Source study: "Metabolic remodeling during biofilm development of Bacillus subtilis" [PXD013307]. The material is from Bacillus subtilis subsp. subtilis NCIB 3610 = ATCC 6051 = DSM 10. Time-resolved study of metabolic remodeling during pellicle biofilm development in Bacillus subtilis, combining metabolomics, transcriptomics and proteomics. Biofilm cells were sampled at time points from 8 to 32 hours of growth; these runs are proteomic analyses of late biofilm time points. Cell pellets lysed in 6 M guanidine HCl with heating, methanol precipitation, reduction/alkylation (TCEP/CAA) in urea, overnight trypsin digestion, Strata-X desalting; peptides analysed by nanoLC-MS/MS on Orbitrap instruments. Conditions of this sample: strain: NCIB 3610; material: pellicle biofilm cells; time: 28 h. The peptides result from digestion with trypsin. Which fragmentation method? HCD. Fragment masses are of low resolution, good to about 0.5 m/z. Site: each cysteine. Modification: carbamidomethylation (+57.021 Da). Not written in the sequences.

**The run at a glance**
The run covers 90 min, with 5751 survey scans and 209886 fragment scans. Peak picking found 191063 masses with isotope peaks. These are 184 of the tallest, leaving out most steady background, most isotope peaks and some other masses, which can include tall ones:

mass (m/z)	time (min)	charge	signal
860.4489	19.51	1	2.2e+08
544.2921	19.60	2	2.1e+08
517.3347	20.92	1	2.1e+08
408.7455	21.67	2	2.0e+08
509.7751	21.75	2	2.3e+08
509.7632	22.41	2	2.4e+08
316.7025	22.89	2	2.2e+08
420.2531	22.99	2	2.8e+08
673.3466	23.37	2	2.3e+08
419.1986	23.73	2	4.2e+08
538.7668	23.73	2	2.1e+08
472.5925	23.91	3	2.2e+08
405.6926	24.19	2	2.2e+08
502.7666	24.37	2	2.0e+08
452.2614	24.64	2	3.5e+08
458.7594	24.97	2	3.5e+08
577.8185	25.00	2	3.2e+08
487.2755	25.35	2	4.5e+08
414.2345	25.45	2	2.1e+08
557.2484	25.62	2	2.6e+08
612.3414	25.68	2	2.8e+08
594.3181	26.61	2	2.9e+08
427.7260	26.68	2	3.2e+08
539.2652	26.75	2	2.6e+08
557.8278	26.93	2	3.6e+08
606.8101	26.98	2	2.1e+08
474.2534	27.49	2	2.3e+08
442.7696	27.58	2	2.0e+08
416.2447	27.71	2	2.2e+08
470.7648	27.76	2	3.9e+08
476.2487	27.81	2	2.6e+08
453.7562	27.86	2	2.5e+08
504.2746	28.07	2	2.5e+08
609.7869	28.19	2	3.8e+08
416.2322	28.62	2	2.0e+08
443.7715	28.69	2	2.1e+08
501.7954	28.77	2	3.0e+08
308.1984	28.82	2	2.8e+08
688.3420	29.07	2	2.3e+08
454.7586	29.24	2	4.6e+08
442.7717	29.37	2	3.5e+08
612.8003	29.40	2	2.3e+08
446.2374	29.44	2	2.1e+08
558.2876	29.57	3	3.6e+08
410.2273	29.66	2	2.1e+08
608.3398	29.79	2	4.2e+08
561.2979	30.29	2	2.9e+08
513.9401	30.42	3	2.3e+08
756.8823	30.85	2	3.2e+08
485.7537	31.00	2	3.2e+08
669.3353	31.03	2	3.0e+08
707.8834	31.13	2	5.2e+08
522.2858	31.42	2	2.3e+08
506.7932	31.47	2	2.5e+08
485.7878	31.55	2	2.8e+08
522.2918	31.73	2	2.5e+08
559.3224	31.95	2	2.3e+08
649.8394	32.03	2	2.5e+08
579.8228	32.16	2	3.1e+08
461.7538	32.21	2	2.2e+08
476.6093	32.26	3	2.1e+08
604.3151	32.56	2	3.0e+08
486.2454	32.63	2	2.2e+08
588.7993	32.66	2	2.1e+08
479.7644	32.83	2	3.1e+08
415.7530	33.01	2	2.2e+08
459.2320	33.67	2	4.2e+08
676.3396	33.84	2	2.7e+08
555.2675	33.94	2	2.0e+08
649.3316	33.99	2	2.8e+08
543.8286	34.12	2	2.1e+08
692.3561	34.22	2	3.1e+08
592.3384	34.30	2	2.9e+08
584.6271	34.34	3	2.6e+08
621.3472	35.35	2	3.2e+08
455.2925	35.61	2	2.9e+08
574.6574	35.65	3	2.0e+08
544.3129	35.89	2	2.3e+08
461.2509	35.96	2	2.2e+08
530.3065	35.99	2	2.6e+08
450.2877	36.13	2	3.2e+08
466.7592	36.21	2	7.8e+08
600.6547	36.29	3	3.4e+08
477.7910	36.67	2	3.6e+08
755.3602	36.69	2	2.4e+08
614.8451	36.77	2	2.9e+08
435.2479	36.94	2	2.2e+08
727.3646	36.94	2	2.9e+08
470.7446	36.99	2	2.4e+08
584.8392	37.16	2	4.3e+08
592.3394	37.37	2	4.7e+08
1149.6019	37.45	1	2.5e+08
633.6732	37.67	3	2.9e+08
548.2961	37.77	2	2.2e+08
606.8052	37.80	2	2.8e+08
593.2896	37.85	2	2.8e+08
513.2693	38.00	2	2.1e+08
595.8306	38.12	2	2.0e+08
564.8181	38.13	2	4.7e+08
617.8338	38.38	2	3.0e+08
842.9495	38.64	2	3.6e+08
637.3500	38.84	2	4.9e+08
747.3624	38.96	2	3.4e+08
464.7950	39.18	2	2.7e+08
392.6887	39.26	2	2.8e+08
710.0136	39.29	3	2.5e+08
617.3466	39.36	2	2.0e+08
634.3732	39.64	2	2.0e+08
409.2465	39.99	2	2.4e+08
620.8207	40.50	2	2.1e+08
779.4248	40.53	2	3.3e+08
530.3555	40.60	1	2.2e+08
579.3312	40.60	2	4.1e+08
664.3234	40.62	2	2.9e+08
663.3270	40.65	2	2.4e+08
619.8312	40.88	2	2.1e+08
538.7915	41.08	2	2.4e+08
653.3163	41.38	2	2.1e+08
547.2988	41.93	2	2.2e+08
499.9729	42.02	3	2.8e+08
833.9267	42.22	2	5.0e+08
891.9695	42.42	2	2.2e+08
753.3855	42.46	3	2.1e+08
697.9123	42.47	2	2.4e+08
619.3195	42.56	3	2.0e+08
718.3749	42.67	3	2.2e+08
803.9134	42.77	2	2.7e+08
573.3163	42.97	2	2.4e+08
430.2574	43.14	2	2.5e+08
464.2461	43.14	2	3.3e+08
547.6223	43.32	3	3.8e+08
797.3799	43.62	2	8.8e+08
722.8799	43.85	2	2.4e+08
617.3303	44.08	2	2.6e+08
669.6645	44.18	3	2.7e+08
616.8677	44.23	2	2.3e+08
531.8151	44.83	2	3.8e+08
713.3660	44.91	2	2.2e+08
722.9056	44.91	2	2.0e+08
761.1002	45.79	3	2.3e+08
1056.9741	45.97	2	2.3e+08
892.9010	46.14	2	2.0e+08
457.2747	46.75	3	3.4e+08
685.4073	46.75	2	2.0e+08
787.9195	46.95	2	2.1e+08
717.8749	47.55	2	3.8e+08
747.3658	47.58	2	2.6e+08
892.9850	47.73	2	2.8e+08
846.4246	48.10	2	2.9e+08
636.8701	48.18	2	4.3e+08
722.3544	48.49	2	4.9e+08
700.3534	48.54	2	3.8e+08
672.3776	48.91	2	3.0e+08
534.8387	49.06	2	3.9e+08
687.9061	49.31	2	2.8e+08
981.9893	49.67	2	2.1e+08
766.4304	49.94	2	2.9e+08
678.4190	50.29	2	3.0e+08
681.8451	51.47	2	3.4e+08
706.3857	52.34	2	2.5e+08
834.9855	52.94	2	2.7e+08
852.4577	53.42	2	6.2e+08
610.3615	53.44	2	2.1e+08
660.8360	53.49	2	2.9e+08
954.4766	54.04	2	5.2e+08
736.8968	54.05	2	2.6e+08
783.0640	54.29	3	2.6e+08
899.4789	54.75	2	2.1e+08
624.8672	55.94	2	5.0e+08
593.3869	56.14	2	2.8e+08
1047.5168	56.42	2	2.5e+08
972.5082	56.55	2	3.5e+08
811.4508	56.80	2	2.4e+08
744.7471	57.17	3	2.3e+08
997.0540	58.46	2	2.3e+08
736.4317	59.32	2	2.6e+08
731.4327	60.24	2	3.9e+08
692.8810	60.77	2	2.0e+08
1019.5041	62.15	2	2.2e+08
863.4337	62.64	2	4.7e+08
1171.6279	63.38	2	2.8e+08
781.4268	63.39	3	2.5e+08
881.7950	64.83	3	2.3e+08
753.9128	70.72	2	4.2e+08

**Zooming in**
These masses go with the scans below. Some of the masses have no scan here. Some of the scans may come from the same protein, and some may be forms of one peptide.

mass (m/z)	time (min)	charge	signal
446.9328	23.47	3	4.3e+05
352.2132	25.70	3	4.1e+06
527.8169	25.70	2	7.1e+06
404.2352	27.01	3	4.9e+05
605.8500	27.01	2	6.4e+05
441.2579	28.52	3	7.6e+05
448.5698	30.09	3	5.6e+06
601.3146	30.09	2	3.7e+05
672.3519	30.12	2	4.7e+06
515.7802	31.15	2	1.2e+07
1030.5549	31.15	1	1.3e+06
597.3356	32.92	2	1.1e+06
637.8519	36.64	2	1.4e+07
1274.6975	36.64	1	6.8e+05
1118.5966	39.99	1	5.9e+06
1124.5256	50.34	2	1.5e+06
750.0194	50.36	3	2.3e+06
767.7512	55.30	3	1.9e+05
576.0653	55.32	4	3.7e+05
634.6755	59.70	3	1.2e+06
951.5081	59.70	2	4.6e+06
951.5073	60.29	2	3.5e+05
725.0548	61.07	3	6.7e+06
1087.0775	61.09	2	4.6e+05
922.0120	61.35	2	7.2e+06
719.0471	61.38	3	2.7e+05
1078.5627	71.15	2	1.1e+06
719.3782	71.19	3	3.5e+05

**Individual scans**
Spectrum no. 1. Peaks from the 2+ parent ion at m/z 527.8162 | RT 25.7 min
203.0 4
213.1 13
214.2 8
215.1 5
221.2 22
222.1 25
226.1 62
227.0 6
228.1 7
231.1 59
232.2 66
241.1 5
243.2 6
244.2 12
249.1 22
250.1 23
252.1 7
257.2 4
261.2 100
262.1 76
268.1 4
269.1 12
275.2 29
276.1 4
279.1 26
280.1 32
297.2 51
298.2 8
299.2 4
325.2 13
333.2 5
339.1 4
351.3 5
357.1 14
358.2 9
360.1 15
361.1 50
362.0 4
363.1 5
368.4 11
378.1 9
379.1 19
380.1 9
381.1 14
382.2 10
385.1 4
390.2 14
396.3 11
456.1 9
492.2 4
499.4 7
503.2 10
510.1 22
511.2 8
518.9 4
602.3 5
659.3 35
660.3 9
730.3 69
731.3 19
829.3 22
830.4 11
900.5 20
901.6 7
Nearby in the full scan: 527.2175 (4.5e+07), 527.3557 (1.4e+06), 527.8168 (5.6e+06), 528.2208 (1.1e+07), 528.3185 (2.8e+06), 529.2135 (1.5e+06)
Top candidate: GPAVAGVLDKK (prob. 99%)
Source protein: Toxin YwqJ (ywqJ, P96722)
Fragment matches: 275.2 y2, 390.2 y3, 503.2 y4, 602.3 y5, 659.3 y6, 730.3 y7, 829.3 y8, 900.5 y9, 499.4 y10^2, 226.1 b3, 325.2 b4, 396.3 b5, 257.2 y2-H2O, 378.1 b5-H2O, 297.2 a4, 518.9 precursor-H2O^2, 660.3 y6 M+1, 731.3 y7 M+1, 830.4 y8 M+1, 901.6 y9 M+1

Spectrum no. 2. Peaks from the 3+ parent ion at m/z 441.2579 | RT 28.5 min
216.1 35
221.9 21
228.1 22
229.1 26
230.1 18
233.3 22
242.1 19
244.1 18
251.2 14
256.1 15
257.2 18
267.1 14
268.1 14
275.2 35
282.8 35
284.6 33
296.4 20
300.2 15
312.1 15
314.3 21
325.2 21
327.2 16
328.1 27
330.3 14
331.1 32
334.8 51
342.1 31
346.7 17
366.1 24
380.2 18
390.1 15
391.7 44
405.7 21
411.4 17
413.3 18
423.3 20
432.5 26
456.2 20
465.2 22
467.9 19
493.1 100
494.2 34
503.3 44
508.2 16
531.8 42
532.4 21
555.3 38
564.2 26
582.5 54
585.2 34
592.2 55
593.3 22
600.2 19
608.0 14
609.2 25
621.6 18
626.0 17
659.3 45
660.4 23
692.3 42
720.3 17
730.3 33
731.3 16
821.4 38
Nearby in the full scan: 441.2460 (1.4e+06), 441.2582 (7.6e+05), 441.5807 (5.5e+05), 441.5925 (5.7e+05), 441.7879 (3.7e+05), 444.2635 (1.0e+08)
Relative to scan 1, the neutral mass is about 267.13 Da heavier. The peaks in common include scan 1's y2, y3, y4, y6 and y7. Moved by the same mass: that scan's b3 to 493.1 (b5 here), b4 to 592.2 (b6 here).
Top candidate: [Gln->pyro-Glu]-QRGPAVAGVLDKK (prob. 99%)
Source protein: Toxin YwqJ (ywqJ, P96722)
Fragment matches: 275.2 y2, 390.1 y3, 503.3 y4, 659.3 y6, 330.3 y6^2, 730.3 y7, 366.1 y7^2, 493.1 b5, 592.2 b6, 720.3 b8, 465.2 a5, 494.2 b5 M+1, 593.3 b6 M+1, 660.4 y6 M+1, 731.3 y7 M+1

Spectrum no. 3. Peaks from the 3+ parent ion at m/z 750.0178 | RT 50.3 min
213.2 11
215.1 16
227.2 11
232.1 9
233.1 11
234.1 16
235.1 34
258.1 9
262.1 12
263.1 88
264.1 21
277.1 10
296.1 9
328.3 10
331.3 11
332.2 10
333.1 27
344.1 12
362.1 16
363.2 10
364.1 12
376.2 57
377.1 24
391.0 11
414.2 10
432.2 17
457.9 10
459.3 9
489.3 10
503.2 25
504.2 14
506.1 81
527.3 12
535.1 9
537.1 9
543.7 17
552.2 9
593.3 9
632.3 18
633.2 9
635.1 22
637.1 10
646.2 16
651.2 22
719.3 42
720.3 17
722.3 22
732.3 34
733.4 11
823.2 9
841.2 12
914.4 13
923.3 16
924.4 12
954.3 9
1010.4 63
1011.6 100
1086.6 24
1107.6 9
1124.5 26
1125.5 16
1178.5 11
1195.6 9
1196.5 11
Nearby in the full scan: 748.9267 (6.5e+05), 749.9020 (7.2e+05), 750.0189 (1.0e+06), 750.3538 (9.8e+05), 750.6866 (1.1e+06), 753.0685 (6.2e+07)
Top candidate: MTEMGAYGLVASNGFSEAVTGR (prob. 99%)
Source protein: Toxin YwqJ (ywqJ, P96722)
Fragment matches: 232.1 y2, 333.1 y3, 432.2 y4, 503.2 y5, 632.3 y6, 719.3 y7, 923.3 y9, 1195.6 y12, 233.1 b2, 362.1 b3, 841.2 b8, 414.2 y4-H2O, 1178.5 y12-NH3, 344.1 b3-H2O, 215.1 b2-H2O or y2-NH3, 1124.5 y11 or b11, 633.2 y6 M+1, 720.3 y7 M+1, 924.4 y9 M+1

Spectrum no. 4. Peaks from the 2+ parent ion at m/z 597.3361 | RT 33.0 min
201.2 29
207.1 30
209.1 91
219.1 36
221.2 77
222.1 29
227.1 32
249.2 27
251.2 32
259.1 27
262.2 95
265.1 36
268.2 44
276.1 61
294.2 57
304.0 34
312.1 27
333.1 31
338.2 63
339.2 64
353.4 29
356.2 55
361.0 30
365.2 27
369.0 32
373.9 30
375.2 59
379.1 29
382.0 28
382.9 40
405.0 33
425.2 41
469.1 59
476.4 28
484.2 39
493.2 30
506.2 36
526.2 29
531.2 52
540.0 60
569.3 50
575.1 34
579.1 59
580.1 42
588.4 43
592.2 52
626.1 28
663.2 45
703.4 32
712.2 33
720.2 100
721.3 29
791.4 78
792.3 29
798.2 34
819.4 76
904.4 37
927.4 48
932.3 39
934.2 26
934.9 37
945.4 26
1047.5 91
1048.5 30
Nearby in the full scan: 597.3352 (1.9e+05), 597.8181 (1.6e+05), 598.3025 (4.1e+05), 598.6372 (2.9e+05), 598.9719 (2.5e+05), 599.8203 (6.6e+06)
Compared with scan 2, the neutral mass is about 128.09 Da lighter. Recurring here: scan 2's b5, b6 and b8. Shifted by that mass: that scan's y3 to 262.2 (y2 here), y4 to 375.2 (y3 here), y6 to 531.2 (y5 here).
Top candidate: [Gln->pyro-Glu]-QRGPAVAGVLDK (prob. 99%)
Source protein: Toxin YwqJ (ywqJ, P96722)
Fragment matches: 262.2 y2, 375.2 y3, 531.2 y5, 268.2 b2, 493.2 b5, 592.2 b6, 663.2 b7, 720.2 b8, 819.4 b9, 932.3 b10, 1047.5 b11, 588.4 precursor-H2O^2, 721.3 b8 M+1, 1048.5 b11 M+1

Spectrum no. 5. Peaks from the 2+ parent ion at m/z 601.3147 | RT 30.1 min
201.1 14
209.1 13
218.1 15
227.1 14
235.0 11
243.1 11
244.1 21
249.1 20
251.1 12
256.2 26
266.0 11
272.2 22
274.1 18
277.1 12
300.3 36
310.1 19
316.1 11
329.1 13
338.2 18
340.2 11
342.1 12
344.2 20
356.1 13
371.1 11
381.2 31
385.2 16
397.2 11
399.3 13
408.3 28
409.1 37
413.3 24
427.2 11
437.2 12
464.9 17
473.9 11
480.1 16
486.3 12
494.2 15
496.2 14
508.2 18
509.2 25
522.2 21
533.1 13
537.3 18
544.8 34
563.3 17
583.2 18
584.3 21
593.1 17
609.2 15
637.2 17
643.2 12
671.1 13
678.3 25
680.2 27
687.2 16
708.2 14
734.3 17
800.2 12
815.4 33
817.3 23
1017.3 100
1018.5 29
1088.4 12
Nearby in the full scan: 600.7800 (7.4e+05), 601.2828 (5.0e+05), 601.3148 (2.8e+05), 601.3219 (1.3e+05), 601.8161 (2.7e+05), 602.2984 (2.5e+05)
Top candidate: IAAEHALDAYK (prob. 99%)
Source protein: Toxin YwqJ (ywqJ, P96722)
Fragment matches: 310.1 y2, 381.2 y3, 496.2 y4, 609.2 y5, 680.2 y6, 817.3 y7, 409.1 y7^2, 473.9 y8^2, 1017.3 y9, 509.2 y9^2, 1088.4 y10, 544.8 y10^2, 256.2 b3, 385.2 b4, 522.2 b5, 1018.5 y9 M+1

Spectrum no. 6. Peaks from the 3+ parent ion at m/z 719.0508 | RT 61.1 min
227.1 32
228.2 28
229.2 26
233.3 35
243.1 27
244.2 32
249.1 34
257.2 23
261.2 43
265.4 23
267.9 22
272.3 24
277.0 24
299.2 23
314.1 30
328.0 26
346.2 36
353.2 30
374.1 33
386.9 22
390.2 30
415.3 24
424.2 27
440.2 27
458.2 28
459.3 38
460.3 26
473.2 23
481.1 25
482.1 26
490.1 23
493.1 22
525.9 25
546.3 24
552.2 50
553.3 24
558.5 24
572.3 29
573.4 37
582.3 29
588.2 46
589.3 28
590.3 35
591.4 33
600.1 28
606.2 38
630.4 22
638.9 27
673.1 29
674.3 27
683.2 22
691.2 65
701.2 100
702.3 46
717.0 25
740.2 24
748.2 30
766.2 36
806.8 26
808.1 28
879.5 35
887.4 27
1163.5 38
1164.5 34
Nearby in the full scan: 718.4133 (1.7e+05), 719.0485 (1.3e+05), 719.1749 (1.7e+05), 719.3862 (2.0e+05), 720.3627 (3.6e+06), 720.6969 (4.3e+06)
Top candidate: QGALEAIT[Dehydrated]IIGGAGLAHYFDR (prob. 85%)
Source protein: Toxin YwqJ (ywqJ, P96722)
Fragment matches: 600.1 y4, 1163.5 y11, 638.9 y12^2, 257.2 b3, 683.2 b7, 766.2 b8, 879.5 b9, 482.1 b5-NH3, 552.2 b6-H2O, 701.2 b16-H2O^2, 582.3 y11^2 or y4-H2O, 553.3 b6-H2O M+1, 1164.5 y11 M+1

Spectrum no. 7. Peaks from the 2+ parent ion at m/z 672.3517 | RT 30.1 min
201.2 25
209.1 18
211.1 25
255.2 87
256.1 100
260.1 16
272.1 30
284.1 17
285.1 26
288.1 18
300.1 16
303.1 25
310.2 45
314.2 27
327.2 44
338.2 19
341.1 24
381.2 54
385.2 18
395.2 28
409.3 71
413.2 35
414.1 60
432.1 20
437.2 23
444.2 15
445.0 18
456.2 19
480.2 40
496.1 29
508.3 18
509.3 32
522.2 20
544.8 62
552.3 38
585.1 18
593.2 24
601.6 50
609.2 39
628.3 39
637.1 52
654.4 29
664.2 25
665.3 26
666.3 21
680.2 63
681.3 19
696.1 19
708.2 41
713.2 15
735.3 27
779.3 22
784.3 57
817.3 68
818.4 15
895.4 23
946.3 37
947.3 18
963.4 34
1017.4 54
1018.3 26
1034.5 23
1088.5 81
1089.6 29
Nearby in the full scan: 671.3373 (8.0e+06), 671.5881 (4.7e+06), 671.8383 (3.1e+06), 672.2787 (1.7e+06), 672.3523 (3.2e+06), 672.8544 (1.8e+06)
Relative to scan 5, this peptide measures about 142.07 Da heavier. The peaks in common include that scan's y4, y5, y6, y7, y7^2, y9, y10 and y10^2. Shifted by that mass: that scan's b5 to 664.2 (b7 here).
Top candidate: AAIAAEHALDAYK (prob. 99%)
Source protein: Toxin YwqJ (ywqJ, P96722)
Fragment matches: 310.2 y2, 381.2 y3, 496.1 y4, 609.2 y5, 680.2 y6, 817.3 y7, 409.3 y7^2, 946.3 y8, 1017.4 y9, 1088.5 y10, 544.8 y10^2, 601.6 y11^2, 256.1 b3, 327.2 b4, 664.2 b7, 735.3 b8, 963.4 b10, 1034.5 b11, 509.3 y9^2 or b6-H2O, 681.3 y6 M+1, 818.4 y7 M+1, 947.3 y8 M+1, 1018.3 y9 M+1, 1089.6 y10 M+1

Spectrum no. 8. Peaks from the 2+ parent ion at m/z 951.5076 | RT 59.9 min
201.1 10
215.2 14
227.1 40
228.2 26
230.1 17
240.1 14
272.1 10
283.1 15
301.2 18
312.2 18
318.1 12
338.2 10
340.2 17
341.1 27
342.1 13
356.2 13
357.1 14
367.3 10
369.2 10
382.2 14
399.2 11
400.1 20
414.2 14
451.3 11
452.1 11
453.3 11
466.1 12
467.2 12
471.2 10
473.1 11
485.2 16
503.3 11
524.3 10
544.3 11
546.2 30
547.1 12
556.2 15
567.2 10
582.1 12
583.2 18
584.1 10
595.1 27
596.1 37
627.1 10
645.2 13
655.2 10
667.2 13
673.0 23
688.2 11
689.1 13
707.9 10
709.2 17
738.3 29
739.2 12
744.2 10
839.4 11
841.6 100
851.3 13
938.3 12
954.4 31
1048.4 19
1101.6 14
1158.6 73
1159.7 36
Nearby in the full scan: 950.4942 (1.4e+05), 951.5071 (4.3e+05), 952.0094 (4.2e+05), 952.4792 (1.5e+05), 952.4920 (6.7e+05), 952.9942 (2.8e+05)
Top candidate: VTAGAMAAAGFIPVVGWAGR (prob. 98%)
Source protein: Toxin YwqJ (ywqJ, P96722)
Fragment matches: 546.2 y5, 645.2 y6, 841.6 y8, 954.4 y9, 1101.6 y10, 1158.6 y11, 201.1 b2, 272.1 b3, 400.1 b5, 471.2 y4-H2O, 382.2 b5-H2O, 655.2 b8-H2O, 301.2 a4, 503.3 a6, 744.2 y7 or b9, 547.1 y5 M+1, 1159.7 y11 M+1

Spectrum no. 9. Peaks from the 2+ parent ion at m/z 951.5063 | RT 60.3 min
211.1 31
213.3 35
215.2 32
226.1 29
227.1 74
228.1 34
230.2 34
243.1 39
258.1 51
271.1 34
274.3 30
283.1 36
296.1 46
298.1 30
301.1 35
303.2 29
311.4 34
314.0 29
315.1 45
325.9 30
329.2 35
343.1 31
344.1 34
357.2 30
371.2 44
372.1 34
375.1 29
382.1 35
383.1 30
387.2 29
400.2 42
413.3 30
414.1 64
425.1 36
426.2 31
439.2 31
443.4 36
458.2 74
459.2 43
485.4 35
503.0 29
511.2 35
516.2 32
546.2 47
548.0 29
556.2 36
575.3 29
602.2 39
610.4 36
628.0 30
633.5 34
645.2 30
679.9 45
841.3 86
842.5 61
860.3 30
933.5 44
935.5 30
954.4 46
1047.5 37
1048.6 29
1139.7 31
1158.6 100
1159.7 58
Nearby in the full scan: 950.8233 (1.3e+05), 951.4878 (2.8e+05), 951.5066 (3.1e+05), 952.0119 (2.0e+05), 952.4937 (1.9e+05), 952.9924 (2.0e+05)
Same precursor as scan 8 and at about the same time. Recurring here: that scan's b5, y5, y6, y9 and y11.
Top candidate: VTAGAMAAAGFIPVVGWAGR (prob. 90%)
Source protein: Toxin YwqJ (ywqJ, P96722)
Fragment matches: 303.2 y3, 546.2 y5, 645.2 y6, 954.4 y9, 1158.6 y11, 329.2 b4, 400.2 b5, 602.2 b7, 382.1 b5-H2O, 1159.7 y11 M+1

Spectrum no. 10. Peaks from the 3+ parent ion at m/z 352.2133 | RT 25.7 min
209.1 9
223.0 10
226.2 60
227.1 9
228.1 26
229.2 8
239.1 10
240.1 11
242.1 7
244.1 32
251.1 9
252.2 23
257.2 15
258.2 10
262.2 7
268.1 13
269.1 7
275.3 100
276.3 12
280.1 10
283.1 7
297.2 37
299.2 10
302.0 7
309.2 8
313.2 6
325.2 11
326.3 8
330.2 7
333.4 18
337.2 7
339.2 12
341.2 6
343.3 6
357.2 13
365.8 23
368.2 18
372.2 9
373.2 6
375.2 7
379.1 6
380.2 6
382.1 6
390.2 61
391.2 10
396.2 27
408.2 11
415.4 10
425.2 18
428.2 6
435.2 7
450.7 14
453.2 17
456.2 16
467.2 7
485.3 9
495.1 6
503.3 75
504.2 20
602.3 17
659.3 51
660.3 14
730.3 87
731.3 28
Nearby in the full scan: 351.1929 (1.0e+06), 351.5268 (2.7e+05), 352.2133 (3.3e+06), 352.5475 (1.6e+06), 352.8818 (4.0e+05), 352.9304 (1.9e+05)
The same neutral mass as scan 1, at another charge and at about the same time. Recurring here: that scan's b4, b5, y2, y3, y4, y5, y6 and y7.
Top candidate: GPAVAGVLDKK (prob. 99%)
Source protein: Toxin YwqJ (ywqJ, P96722)
Fragment matches: 275.3 y2, 390.2 y3, 503.3 y4, 602.3 y5, 659.3 y6, 330.2 y6^2, 730.3 y7, 365.8 y7^2, 244.1 y7^3, 415.4 y8^2, 450.7 y9^2, 226.2 b3, 325.2 b4, 396.2 b5, 453.2 b6, 257.2 y2-H2O, 372.2 y3-H2O, 485.3 y4-H2O, 435.2 b6-H2O, 297.2 a4, 333.4 b8^2 or y10^3, 391.2 y3 M+1, 504.2 y4 M+1, 660.3 y6 M+1, 731.3 y7 M+1

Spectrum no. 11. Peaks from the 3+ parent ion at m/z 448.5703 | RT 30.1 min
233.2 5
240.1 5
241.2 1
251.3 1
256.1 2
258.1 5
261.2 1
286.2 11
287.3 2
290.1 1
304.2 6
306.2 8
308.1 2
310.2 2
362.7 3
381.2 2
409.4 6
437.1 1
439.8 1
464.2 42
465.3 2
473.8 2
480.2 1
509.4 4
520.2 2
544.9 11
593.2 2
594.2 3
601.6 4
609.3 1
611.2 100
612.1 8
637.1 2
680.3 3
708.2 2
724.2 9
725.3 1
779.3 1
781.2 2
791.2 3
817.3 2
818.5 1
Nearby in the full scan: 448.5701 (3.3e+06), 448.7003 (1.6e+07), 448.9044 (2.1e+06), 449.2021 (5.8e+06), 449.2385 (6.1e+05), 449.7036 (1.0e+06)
The same neutral mass as scan 7, in a different charge state and at about the same time. Recurring here: scan 7's y3, y6, y7, y7^2, y10^2 and y11^2.
Top candidate: AAIAAEHALDAYK (prob. 90%)
Source protein: Toxin YwqJ (ywqJ, P96722)
Fragment matches: 381.2 y3, 680.3 y6, 817.3 y7, 409.4 y7^2, 544.9 y10^2, 601.6 y11^2, 818.5 y7 M+1

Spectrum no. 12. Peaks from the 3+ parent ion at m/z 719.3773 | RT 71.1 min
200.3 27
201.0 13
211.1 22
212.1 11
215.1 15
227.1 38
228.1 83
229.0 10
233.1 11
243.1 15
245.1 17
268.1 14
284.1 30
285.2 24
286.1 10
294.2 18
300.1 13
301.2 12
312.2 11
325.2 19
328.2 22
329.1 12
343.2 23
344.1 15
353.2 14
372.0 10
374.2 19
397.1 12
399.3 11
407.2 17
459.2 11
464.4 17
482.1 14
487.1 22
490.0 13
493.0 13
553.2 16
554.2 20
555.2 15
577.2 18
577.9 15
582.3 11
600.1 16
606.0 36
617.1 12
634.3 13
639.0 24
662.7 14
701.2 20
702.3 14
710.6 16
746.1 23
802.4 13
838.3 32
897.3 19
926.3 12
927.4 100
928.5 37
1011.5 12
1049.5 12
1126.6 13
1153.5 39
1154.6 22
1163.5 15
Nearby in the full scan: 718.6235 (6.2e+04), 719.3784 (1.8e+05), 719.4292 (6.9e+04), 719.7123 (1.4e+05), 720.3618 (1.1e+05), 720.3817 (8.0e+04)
Against scan 6, this peptide measures about 0.98 Da heavier. Shared peaks include that scan's y4, y11 and y12^2.
Top candidate: [Gln->pyro-Glu]-QGALEAITIIGGAGLAHYFDR (prob. 99%)
Source protein: Toxin YwqJ (ywqJ, P96722)
Fragment matches: 600.1 y4, 1049.5 y9, 1163.5 y11, 639.0 y12^2, 746.1 y14^2, 802.4 y15^2, 838.3 y16^2, 353.2 b4, 482.1 b5, 553.2 b6, 710.6 b16^2, 554.2 y10^2 or b12^2, 582.3 y11^2 or y4-H2O

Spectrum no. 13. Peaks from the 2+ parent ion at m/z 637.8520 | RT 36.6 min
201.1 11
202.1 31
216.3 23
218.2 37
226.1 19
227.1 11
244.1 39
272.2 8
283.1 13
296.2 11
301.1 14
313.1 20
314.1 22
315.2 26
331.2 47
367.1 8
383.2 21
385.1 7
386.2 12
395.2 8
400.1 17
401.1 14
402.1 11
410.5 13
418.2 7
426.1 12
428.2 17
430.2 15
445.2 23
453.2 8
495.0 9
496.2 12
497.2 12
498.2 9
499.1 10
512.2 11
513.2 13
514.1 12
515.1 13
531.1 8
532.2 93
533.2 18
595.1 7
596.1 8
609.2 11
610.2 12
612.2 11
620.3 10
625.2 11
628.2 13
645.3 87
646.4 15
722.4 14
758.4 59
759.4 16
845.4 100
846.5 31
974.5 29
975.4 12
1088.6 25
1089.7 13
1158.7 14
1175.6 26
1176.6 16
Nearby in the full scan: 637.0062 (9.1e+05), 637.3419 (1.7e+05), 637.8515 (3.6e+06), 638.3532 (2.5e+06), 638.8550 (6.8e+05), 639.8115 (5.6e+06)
Top candidate: VSNESLISNIAK (prob. 99%)
Source protein: Toxin YwqJ (ywqJ, P96722)
Fragment matches: 218.2 y2, 331.2 y3, 445.2 y4, 532.2 y5, 645.3 y6, 758.4 y7, 845.4 y8, 974.5 y9, 1088.6 y10, 1175.6 y11, 301.1 b3, 430.2 b4, 201.1 y2-NH3, 313.1 y3-H2O, 428.2 y4-NH3, 283.1 b3-H2O, 499.1 b5-H2O, 612.2 b6-H2O, 314.1 y3-NH3 or y6-H2O^2, 533.2 y5 M+1, 646.4 y6 M+1, 759.4 y7 M+1, 846.5 y8 M+1, 975.4 y9 M+1, 1089.7 y10 M+1, 1176.6 y11 M+1

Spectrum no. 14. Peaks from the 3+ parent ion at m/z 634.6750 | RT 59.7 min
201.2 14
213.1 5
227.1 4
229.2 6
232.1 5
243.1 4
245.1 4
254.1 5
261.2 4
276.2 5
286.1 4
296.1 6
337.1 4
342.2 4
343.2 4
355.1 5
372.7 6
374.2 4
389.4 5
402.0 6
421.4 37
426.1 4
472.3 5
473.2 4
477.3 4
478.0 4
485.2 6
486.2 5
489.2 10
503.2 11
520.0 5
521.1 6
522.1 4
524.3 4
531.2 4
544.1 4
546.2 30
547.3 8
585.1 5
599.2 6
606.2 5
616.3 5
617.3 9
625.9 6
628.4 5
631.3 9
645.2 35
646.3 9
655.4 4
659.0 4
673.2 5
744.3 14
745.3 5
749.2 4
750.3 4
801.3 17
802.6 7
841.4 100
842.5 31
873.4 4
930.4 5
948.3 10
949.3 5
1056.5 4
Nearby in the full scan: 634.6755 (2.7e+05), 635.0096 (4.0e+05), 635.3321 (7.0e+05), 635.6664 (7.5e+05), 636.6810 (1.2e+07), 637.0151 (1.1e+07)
Same neutral mass as scan 8, at another charge and at about the same time. The peaks in common include that scan's b2, y5, y6 and y8.
Top candidate: VTAGAMAAAGFIPVVGWAGR (prob. 99%)
Source protein: Toxin YwqJ (ywqJ, P96722)
Fragment matches: 232.1 y2, 489.2 y4, 546.2 y5, 645.2 y6, 841.4 y8, 421.4 y8^2, 201.2 b2, 673.2 b8, 801.3 b10, 948.3 b11, 286.1 y3-NH3, 930.4 b11-H2O, 503.2 a6, 744.3 y7 or b9, 547.3 y5 M+1, 646.3 y6 M+1, 842.5 y8 M+1, 949.3 b11 M+1

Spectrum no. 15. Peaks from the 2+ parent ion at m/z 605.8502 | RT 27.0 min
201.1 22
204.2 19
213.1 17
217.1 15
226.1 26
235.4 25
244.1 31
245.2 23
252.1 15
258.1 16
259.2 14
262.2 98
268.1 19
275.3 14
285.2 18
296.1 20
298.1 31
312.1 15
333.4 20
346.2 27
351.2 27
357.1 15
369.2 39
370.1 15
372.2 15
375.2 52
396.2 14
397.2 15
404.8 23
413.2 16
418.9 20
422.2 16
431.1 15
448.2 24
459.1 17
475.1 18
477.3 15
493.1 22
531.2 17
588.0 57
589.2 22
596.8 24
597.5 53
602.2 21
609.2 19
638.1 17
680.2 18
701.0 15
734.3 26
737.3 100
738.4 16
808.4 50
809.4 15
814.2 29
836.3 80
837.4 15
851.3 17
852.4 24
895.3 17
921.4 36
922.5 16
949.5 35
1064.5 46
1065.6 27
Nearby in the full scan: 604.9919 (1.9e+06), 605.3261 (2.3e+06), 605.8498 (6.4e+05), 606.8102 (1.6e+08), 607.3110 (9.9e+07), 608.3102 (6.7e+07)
Compared with scan 4, this peptide measures about 17.03 Da heavier. Recurring here: scan 4's y2, y3 and y5. Shifted by that mass: that scan's b2 to 285.2, b6 to 609.2, b7 to 680.2, b8 to 737.3, b9 to 836.3.
Top candidate: QRGPAVAGVLDK (prob. 99%)
Source protein: Toxin YwqJ (ywqJ, P96722)
Fragment matches: 262.2 y2, 375.2 y3, 531.2 y5, 602.2 y6, 351.2 y7^2, 285.2 b2, 609.2 b6, 680.2 b7, 737.3 b8, 369.2 b8^2, 836.3 b9, 949.5 b10, 1064.5 b11, 244.1 y2-H2O, 357.1 y3-H2O, 268.1 b2-NH3, 422.2 b4-NH3, 493.1 b5-NH3, 596.8 precursor-H2O^2, 738.4 b8 M+1, 837.4 b9 M+1, 1065.6 b11 M+1

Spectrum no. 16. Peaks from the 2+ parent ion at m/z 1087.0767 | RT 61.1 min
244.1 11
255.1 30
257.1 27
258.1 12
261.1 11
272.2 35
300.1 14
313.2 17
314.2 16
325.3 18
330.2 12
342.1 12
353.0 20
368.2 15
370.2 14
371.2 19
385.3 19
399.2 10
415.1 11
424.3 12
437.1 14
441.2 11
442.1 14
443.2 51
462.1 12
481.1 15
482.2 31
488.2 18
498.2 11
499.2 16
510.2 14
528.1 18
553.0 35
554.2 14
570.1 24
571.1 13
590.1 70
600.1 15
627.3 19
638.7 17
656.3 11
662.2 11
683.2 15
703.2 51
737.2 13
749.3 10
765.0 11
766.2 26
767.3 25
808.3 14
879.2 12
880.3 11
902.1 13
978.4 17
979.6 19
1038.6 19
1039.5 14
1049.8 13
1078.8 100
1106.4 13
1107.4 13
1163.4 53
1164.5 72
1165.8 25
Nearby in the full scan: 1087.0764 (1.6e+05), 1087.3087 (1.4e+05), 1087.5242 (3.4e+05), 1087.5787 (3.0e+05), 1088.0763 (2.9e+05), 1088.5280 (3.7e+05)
Compared with scan 12, this peptide measures about 17.03 Da heavier. Shared peaks include scan 12's y4, y11 and y12^2. Moved by the same mass: that scan's b4 to 370.2, b5 to 499.2, b6 to 570.1.
Top candidate: QGALEAITIIGGAGLAHYFDR (prob. 99%)
Source protein: Toxin YwqJ (ywqJ, P96722)
Fragment matches: 437.1 y3, 600.1 y4, 737.2 y5, 808.3 y6, 978.4 y8, 1106.4 y10, 1163.4 y11, 638.7 y12^2, 257.1 b3, 370.2 b4, 499.2 b5, 570.1 b6, 683.2 b7, 353.0 b4-NH3, 481.1 b5-H2O, 482.2 b5-NH3, 553.0 b6-NH3, 766.2 b8-H2O, 879.2 b9-H2O, 342.1 a4, 1078.8 precursor-NH3^2, 554.2 b6-NH3 M+1

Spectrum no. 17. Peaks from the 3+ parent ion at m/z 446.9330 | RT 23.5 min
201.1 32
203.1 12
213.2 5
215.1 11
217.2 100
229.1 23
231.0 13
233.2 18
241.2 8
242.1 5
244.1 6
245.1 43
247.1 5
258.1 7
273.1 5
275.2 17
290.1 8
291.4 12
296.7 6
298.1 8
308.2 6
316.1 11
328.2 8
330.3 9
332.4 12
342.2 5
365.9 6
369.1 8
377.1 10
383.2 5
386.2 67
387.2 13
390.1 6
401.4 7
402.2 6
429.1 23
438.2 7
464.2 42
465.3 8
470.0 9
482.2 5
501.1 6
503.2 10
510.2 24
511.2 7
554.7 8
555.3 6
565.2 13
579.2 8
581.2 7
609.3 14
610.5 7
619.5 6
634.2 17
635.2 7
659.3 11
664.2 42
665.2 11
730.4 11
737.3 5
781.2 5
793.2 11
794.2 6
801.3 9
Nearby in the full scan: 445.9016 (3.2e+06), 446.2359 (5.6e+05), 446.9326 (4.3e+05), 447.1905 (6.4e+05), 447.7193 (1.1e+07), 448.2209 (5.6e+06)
Relative to scan 2, the neutral mass is about 17.03 Da heavier. Shared peaks include that scan's y2, y3, y4, y6, y6^2, y7 and y7^2. Moved by the same mass: that scan's b5 to 510.2, b6 to 609.3, b8 to 737.3.
Top candidate: QRGPAVAGVLDKK (prob. 90%)
Source protein: Toxin YwqJ (ywqJ, P96722)
Fragment matches: 275.2 y2, 390.1 y3, 503.2 y4, 659.3 y6, 330.3 y6^2, 730.4 y7, 365.9 y7^2, 342.2 b3, 510.2 b5, 609.3 b6, 737.3 b8, 369.1 b8^2, 258.1 y2-NH3, 482.2 a5, 511.2 b5 M+1

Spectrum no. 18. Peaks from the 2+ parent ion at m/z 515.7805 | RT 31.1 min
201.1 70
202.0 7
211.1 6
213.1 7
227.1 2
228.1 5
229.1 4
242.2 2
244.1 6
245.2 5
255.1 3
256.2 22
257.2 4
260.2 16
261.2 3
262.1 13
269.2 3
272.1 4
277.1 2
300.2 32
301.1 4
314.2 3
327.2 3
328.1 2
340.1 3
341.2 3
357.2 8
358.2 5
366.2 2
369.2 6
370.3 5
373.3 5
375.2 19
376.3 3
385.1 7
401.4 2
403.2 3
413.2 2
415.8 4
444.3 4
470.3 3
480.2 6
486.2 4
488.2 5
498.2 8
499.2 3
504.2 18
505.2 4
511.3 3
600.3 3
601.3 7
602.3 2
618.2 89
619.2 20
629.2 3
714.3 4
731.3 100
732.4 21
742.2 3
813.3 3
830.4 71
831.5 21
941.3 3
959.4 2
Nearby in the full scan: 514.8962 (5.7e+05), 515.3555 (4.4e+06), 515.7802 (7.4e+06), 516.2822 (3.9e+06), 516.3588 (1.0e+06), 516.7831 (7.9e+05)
Top candidate: AEVLNELSR (prob. 99%)
Source protein: Toxin YwqJ (ywqJ, P96722)
Fragment matches: 262.1 y2, 375.2 y3, 504.2 y4, 618.2 y5, 731.3 y6, 366.2 y6^2, 830.4 y7, 480.2 y8^2, 201.1 b2, 300.2 b3, 413.2 b4, 486.2 y4-H2O, 600.3 y5-H2O, 601.3 y5-NH3, 714.3 y6-NH3, 272.1 a3, 357.2 y3-H2O or y6-H2O^2, 376.3 y3 M+1, 505.2 y4 M+1, 602.3 y5-NH3 M+1, 619.2 y5 M+1, 732.4 y6 M+1, 831.5 y7 M+1

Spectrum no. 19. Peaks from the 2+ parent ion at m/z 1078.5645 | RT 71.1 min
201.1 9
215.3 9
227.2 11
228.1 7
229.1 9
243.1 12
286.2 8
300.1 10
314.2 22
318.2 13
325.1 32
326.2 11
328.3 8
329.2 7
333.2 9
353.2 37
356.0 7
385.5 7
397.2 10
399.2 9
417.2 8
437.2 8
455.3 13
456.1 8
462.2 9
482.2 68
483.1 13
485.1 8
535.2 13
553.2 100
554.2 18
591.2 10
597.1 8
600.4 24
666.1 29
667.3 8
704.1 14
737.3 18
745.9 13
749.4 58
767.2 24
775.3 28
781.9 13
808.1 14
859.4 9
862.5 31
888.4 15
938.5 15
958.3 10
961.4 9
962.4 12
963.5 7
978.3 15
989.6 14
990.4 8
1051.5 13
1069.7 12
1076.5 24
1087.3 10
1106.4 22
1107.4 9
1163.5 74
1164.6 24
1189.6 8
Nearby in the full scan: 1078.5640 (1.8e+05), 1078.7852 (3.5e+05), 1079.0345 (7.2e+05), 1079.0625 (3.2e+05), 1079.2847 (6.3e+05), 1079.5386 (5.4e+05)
The same neutral mass as scan 12, at another charge and at about the same time. Shared peaks include that scan's b4, b5, b6, y4, y11 and y14^2.
Top candidate: [Gln->pyro-Glu]-QGALEAITIIGGAGLAHYFDR (prob. 99%)
Source protein: Toxin YwqJ (ywqJ, P96722)
Fragment matches: 437.2 y3, 600.4 y4, 737.3 y5, 808.1 y6, 978.3 y8, 1106.4 y10, 1163.5 y11, 745.9 y14^2, 353.2 b4, 482.2 b5, 553.2 b6, 666.1 b7, 767.2 b8, 961.4 y8-NH3, 535.2 b6-H2O, 749.4 b8-H2O, 862.5 b9-H2O, 325.1 a4, 1069.7 precursor-H2O^2, 483.1 b5 M+1, 554.2 b6 M+1, 667.3 b7 M+1, 1164.6 y11 M+1

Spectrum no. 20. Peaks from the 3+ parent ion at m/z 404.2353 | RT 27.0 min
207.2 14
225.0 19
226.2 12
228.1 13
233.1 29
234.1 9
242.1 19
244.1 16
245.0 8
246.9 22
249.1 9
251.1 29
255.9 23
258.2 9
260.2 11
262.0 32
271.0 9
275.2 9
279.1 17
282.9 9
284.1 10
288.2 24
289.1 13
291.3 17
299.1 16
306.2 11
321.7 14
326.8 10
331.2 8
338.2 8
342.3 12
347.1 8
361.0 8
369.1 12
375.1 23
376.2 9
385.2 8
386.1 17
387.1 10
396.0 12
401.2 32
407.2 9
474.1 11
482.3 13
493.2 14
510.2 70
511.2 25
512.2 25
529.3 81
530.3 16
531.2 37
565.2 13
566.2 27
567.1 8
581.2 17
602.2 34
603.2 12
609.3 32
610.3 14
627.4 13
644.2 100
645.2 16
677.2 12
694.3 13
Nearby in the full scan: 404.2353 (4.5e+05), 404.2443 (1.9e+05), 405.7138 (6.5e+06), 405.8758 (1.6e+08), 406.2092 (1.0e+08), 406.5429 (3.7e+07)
The same neutral mass as scan 15, at another charge and at about the same time. Shared peaks include that scan's b6, b8^2, y2, y3, y5 and y6.
Top candidate: QRGPAVAGVLDK (prob. 99%)
Source protein: Toxin YwqJ (ywqJ, P96722)
Fragment matches: 262.0 y2, 375.1 y3, 474.1 y4, 531.2 y5, 602.2 y6, 510.2 b5, 609.3 b6, 369.1 b8^2, 493.2 b5-NH3, 511.2 b5 M+1, 603.2 y6 M+1, 610.3 b6 M+1

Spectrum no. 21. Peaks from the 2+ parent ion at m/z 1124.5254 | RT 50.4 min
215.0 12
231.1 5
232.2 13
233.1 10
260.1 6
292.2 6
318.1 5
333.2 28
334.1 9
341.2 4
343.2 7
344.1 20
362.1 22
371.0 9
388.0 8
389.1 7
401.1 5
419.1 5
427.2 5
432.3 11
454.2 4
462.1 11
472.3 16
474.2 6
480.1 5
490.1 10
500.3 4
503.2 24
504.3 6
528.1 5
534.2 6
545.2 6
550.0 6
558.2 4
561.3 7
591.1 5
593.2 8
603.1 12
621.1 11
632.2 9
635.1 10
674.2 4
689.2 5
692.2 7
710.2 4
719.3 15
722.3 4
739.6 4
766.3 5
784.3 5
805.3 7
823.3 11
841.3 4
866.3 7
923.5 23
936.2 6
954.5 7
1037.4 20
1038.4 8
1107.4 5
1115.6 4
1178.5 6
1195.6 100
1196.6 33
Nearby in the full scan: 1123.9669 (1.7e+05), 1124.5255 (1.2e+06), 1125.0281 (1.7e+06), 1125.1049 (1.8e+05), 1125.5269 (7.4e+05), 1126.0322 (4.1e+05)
Same neutral mass as scan 3, at another charge and at about the same time. Recurring here: scan 3's y2, y3, y4, y5, y6, y7, y9 and y12.
Top candidate: MTEMGAYGLVASNGFSEAVTGR (prob. 99%)
Source protein: Toxin YwqJ (ywqJ, P96722)
Fragment matches: 232.2 y2, 333.2 y3, 432.3 y4, 503.2 y5, 632.2 y6, 719.3 y7, 866.3 y8, 923.5 y9, 1037.4 y10, 1195.6 y12, 362.1 b3, 550.0 b5, 621.1 b6, 784.3 b7, 841.3 b8, 954.5 b9, 1178.5 y12-NH3, 344.1 b3-H2O, 603.1 b6-H2O, 766.3 b7-H2O, 823.3 b8-H2O, 936.2 b9-H2O, 593.2 a6, 215.0 b2-H2O or y2-NH3, 1115.6 precursor-H2O^2, 504.3 y5 M+1, 1038.4 y10 M+1, 1196.6 y12 M+1

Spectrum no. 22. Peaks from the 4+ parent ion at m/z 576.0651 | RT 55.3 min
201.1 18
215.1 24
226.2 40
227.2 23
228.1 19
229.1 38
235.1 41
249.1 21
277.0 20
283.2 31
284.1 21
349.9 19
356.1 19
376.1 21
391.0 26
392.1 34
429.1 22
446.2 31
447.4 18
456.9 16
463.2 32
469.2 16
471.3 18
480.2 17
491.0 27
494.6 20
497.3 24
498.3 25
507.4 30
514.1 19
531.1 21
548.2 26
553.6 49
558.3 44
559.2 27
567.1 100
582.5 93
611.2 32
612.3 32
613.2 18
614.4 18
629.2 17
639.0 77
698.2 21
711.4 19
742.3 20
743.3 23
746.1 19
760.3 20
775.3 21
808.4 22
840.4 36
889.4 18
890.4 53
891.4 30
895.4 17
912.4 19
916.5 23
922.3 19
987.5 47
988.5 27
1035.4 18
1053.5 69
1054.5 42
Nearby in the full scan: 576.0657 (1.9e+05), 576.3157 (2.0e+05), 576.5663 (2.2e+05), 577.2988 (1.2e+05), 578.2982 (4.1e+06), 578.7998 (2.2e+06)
Relative to scan 16, the neutral mass is about 128.09 Da heavier. Shared peaks include that scan's y6 and y12^2. Shifted by that mass: scan 16's b4 to 498.3 (b5 here), b6 to 698.2 (b7 here).
Top candidate: KQGALEAITIIGGAGLAHYFDR (prob. 90%)
Source protein: Toxin YwqJ (ywqJ, P96722)
Fragment matches: 808.4 y6, 582.5 y11^2, 639.0 y12^2, 746.1 y14^2, 498.3 b5, 698.2 b7, 349.9 b7^2, 912.4 b9, 456.9 b9^2, 229.1 a2

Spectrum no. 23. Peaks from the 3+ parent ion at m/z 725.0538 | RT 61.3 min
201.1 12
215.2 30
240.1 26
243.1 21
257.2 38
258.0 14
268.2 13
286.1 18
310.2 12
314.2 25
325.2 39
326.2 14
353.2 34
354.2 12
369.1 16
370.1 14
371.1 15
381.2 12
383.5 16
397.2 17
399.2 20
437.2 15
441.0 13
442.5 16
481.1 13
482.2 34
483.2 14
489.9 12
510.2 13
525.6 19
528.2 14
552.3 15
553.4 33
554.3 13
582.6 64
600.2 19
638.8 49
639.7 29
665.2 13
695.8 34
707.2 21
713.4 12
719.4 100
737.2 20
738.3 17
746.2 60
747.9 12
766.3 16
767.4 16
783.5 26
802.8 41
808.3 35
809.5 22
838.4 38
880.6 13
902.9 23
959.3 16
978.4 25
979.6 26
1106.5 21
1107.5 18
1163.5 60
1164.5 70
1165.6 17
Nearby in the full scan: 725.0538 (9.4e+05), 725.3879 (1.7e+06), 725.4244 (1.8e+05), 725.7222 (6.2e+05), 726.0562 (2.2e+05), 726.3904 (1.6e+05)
Same neutral mass as scan 16, in a different charge state and at about the same time. The peaks in common include that scan's y3, y4, y5, y6, y8, y10, y11 and y12^2.
Top candidate: QGALEAITIIGGAGLAHYFDR (prob. 99%)
Source protein: Toxin YwqJ (ywqJ, P96722)
Fragment matches: 437.2 y3, 600.2 y4, 737.2 y5, 369.1 y5^2, 808.3 y6, 978.4 y8, 489.9 y8^2, 1106.5 y10, 1163.5 y11, 582.6 y11^2, 638.8 y12^2, 695.8 y13^2, 746.2 y14^2, 802.8 y15^2, 838.4 y16^2, 902.9 y17^2, 257.2 b3, 240.1 b3-NH3, 353.2 b4-NH3, 481.1 b5-H2O, 482.2 b5-NH3, 665.2 b7-H2O, 766.3 b8-H2O, 483.2 b5-NH3 M+1, 1107.5 y10 M+1

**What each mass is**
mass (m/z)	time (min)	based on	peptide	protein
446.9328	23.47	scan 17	QRGPAVAGVLDKK	ywqJ
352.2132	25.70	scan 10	GPAVAGVLDKK	ywqJ
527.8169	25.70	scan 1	GPAVAGVLDKK	ywqJ
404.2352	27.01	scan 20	QRGPAVAGVLDK	ywqJ
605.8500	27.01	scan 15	QRGPAVAGVLDK	ywqJ
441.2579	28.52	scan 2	[Gln->pyro-Glu]-QRGPAVAGVLDKK	ywqJ
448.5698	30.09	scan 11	AAIAAEHALDAYK	ywqJ
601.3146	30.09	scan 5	IAAEHALDAYK	ywqJ
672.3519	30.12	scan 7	AAIAAEHALDAYK	ywqJ
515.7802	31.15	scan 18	AEVLNELSR	ywqJ
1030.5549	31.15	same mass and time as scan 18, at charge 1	AEVLNELSR	ywqJ
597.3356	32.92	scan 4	[Gln->pyro-Glu]-QRGPAVAGVLDK	ywqJ
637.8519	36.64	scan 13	VSNESLISNIAK	ywqJ
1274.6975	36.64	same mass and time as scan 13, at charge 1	VSNESLISNIAK	ywqJ
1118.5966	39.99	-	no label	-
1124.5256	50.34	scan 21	MTEMGAYGLVASNGFSEAVTGR	ywqJ
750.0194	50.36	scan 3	MTEMGAYGLVASNGFSEAVTGR	ywqJ
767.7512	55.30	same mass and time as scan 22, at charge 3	KQGALEAITIIGGAGLAHYFDR	ywqJ
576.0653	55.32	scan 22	KQGALEAITIIGGAGLAHYFDR	ywqJ
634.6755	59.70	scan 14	VTAGAMAAAGFIPVVGWAGR	ywqJ
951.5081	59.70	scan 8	VTAGAMAAAGFIPVVGWAGR	ywqJ
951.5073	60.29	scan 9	VTAGAMAAAGFIPVVGWAGR	ywqJ
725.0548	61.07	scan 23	QGALEAITIIGGAGLAHYFDR	ywqJ
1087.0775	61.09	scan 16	QGALEAITIIGGAGLAHYFDR	ywqJ
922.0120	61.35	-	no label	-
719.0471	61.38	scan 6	QGALEAIT[Dehydrated]IIGGAGLAHYFDR	ywqJ
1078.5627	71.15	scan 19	[Gln->pyro-Glu]-QGALEAITIIGGAGLAHYFDR	ywqJ
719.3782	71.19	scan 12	[Gln->pyro-Glu]-QGALEAITIIGGAGLAHYFDR	ywqJ

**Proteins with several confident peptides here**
- Scans 1, 2, 3, 4, 5, 6, 7, 8, 9, 10, 11, 12, 13, 14, 15, 16, 17, 18, 19, 20, 21, 22 and 23: 11 peptides of Toxin YwqJ (ywqJ, P96722). These scans cover residues 295-314, 328-340, 350-371, 384-405, 417-428, 460-468 and 478-490 of its 602 residues.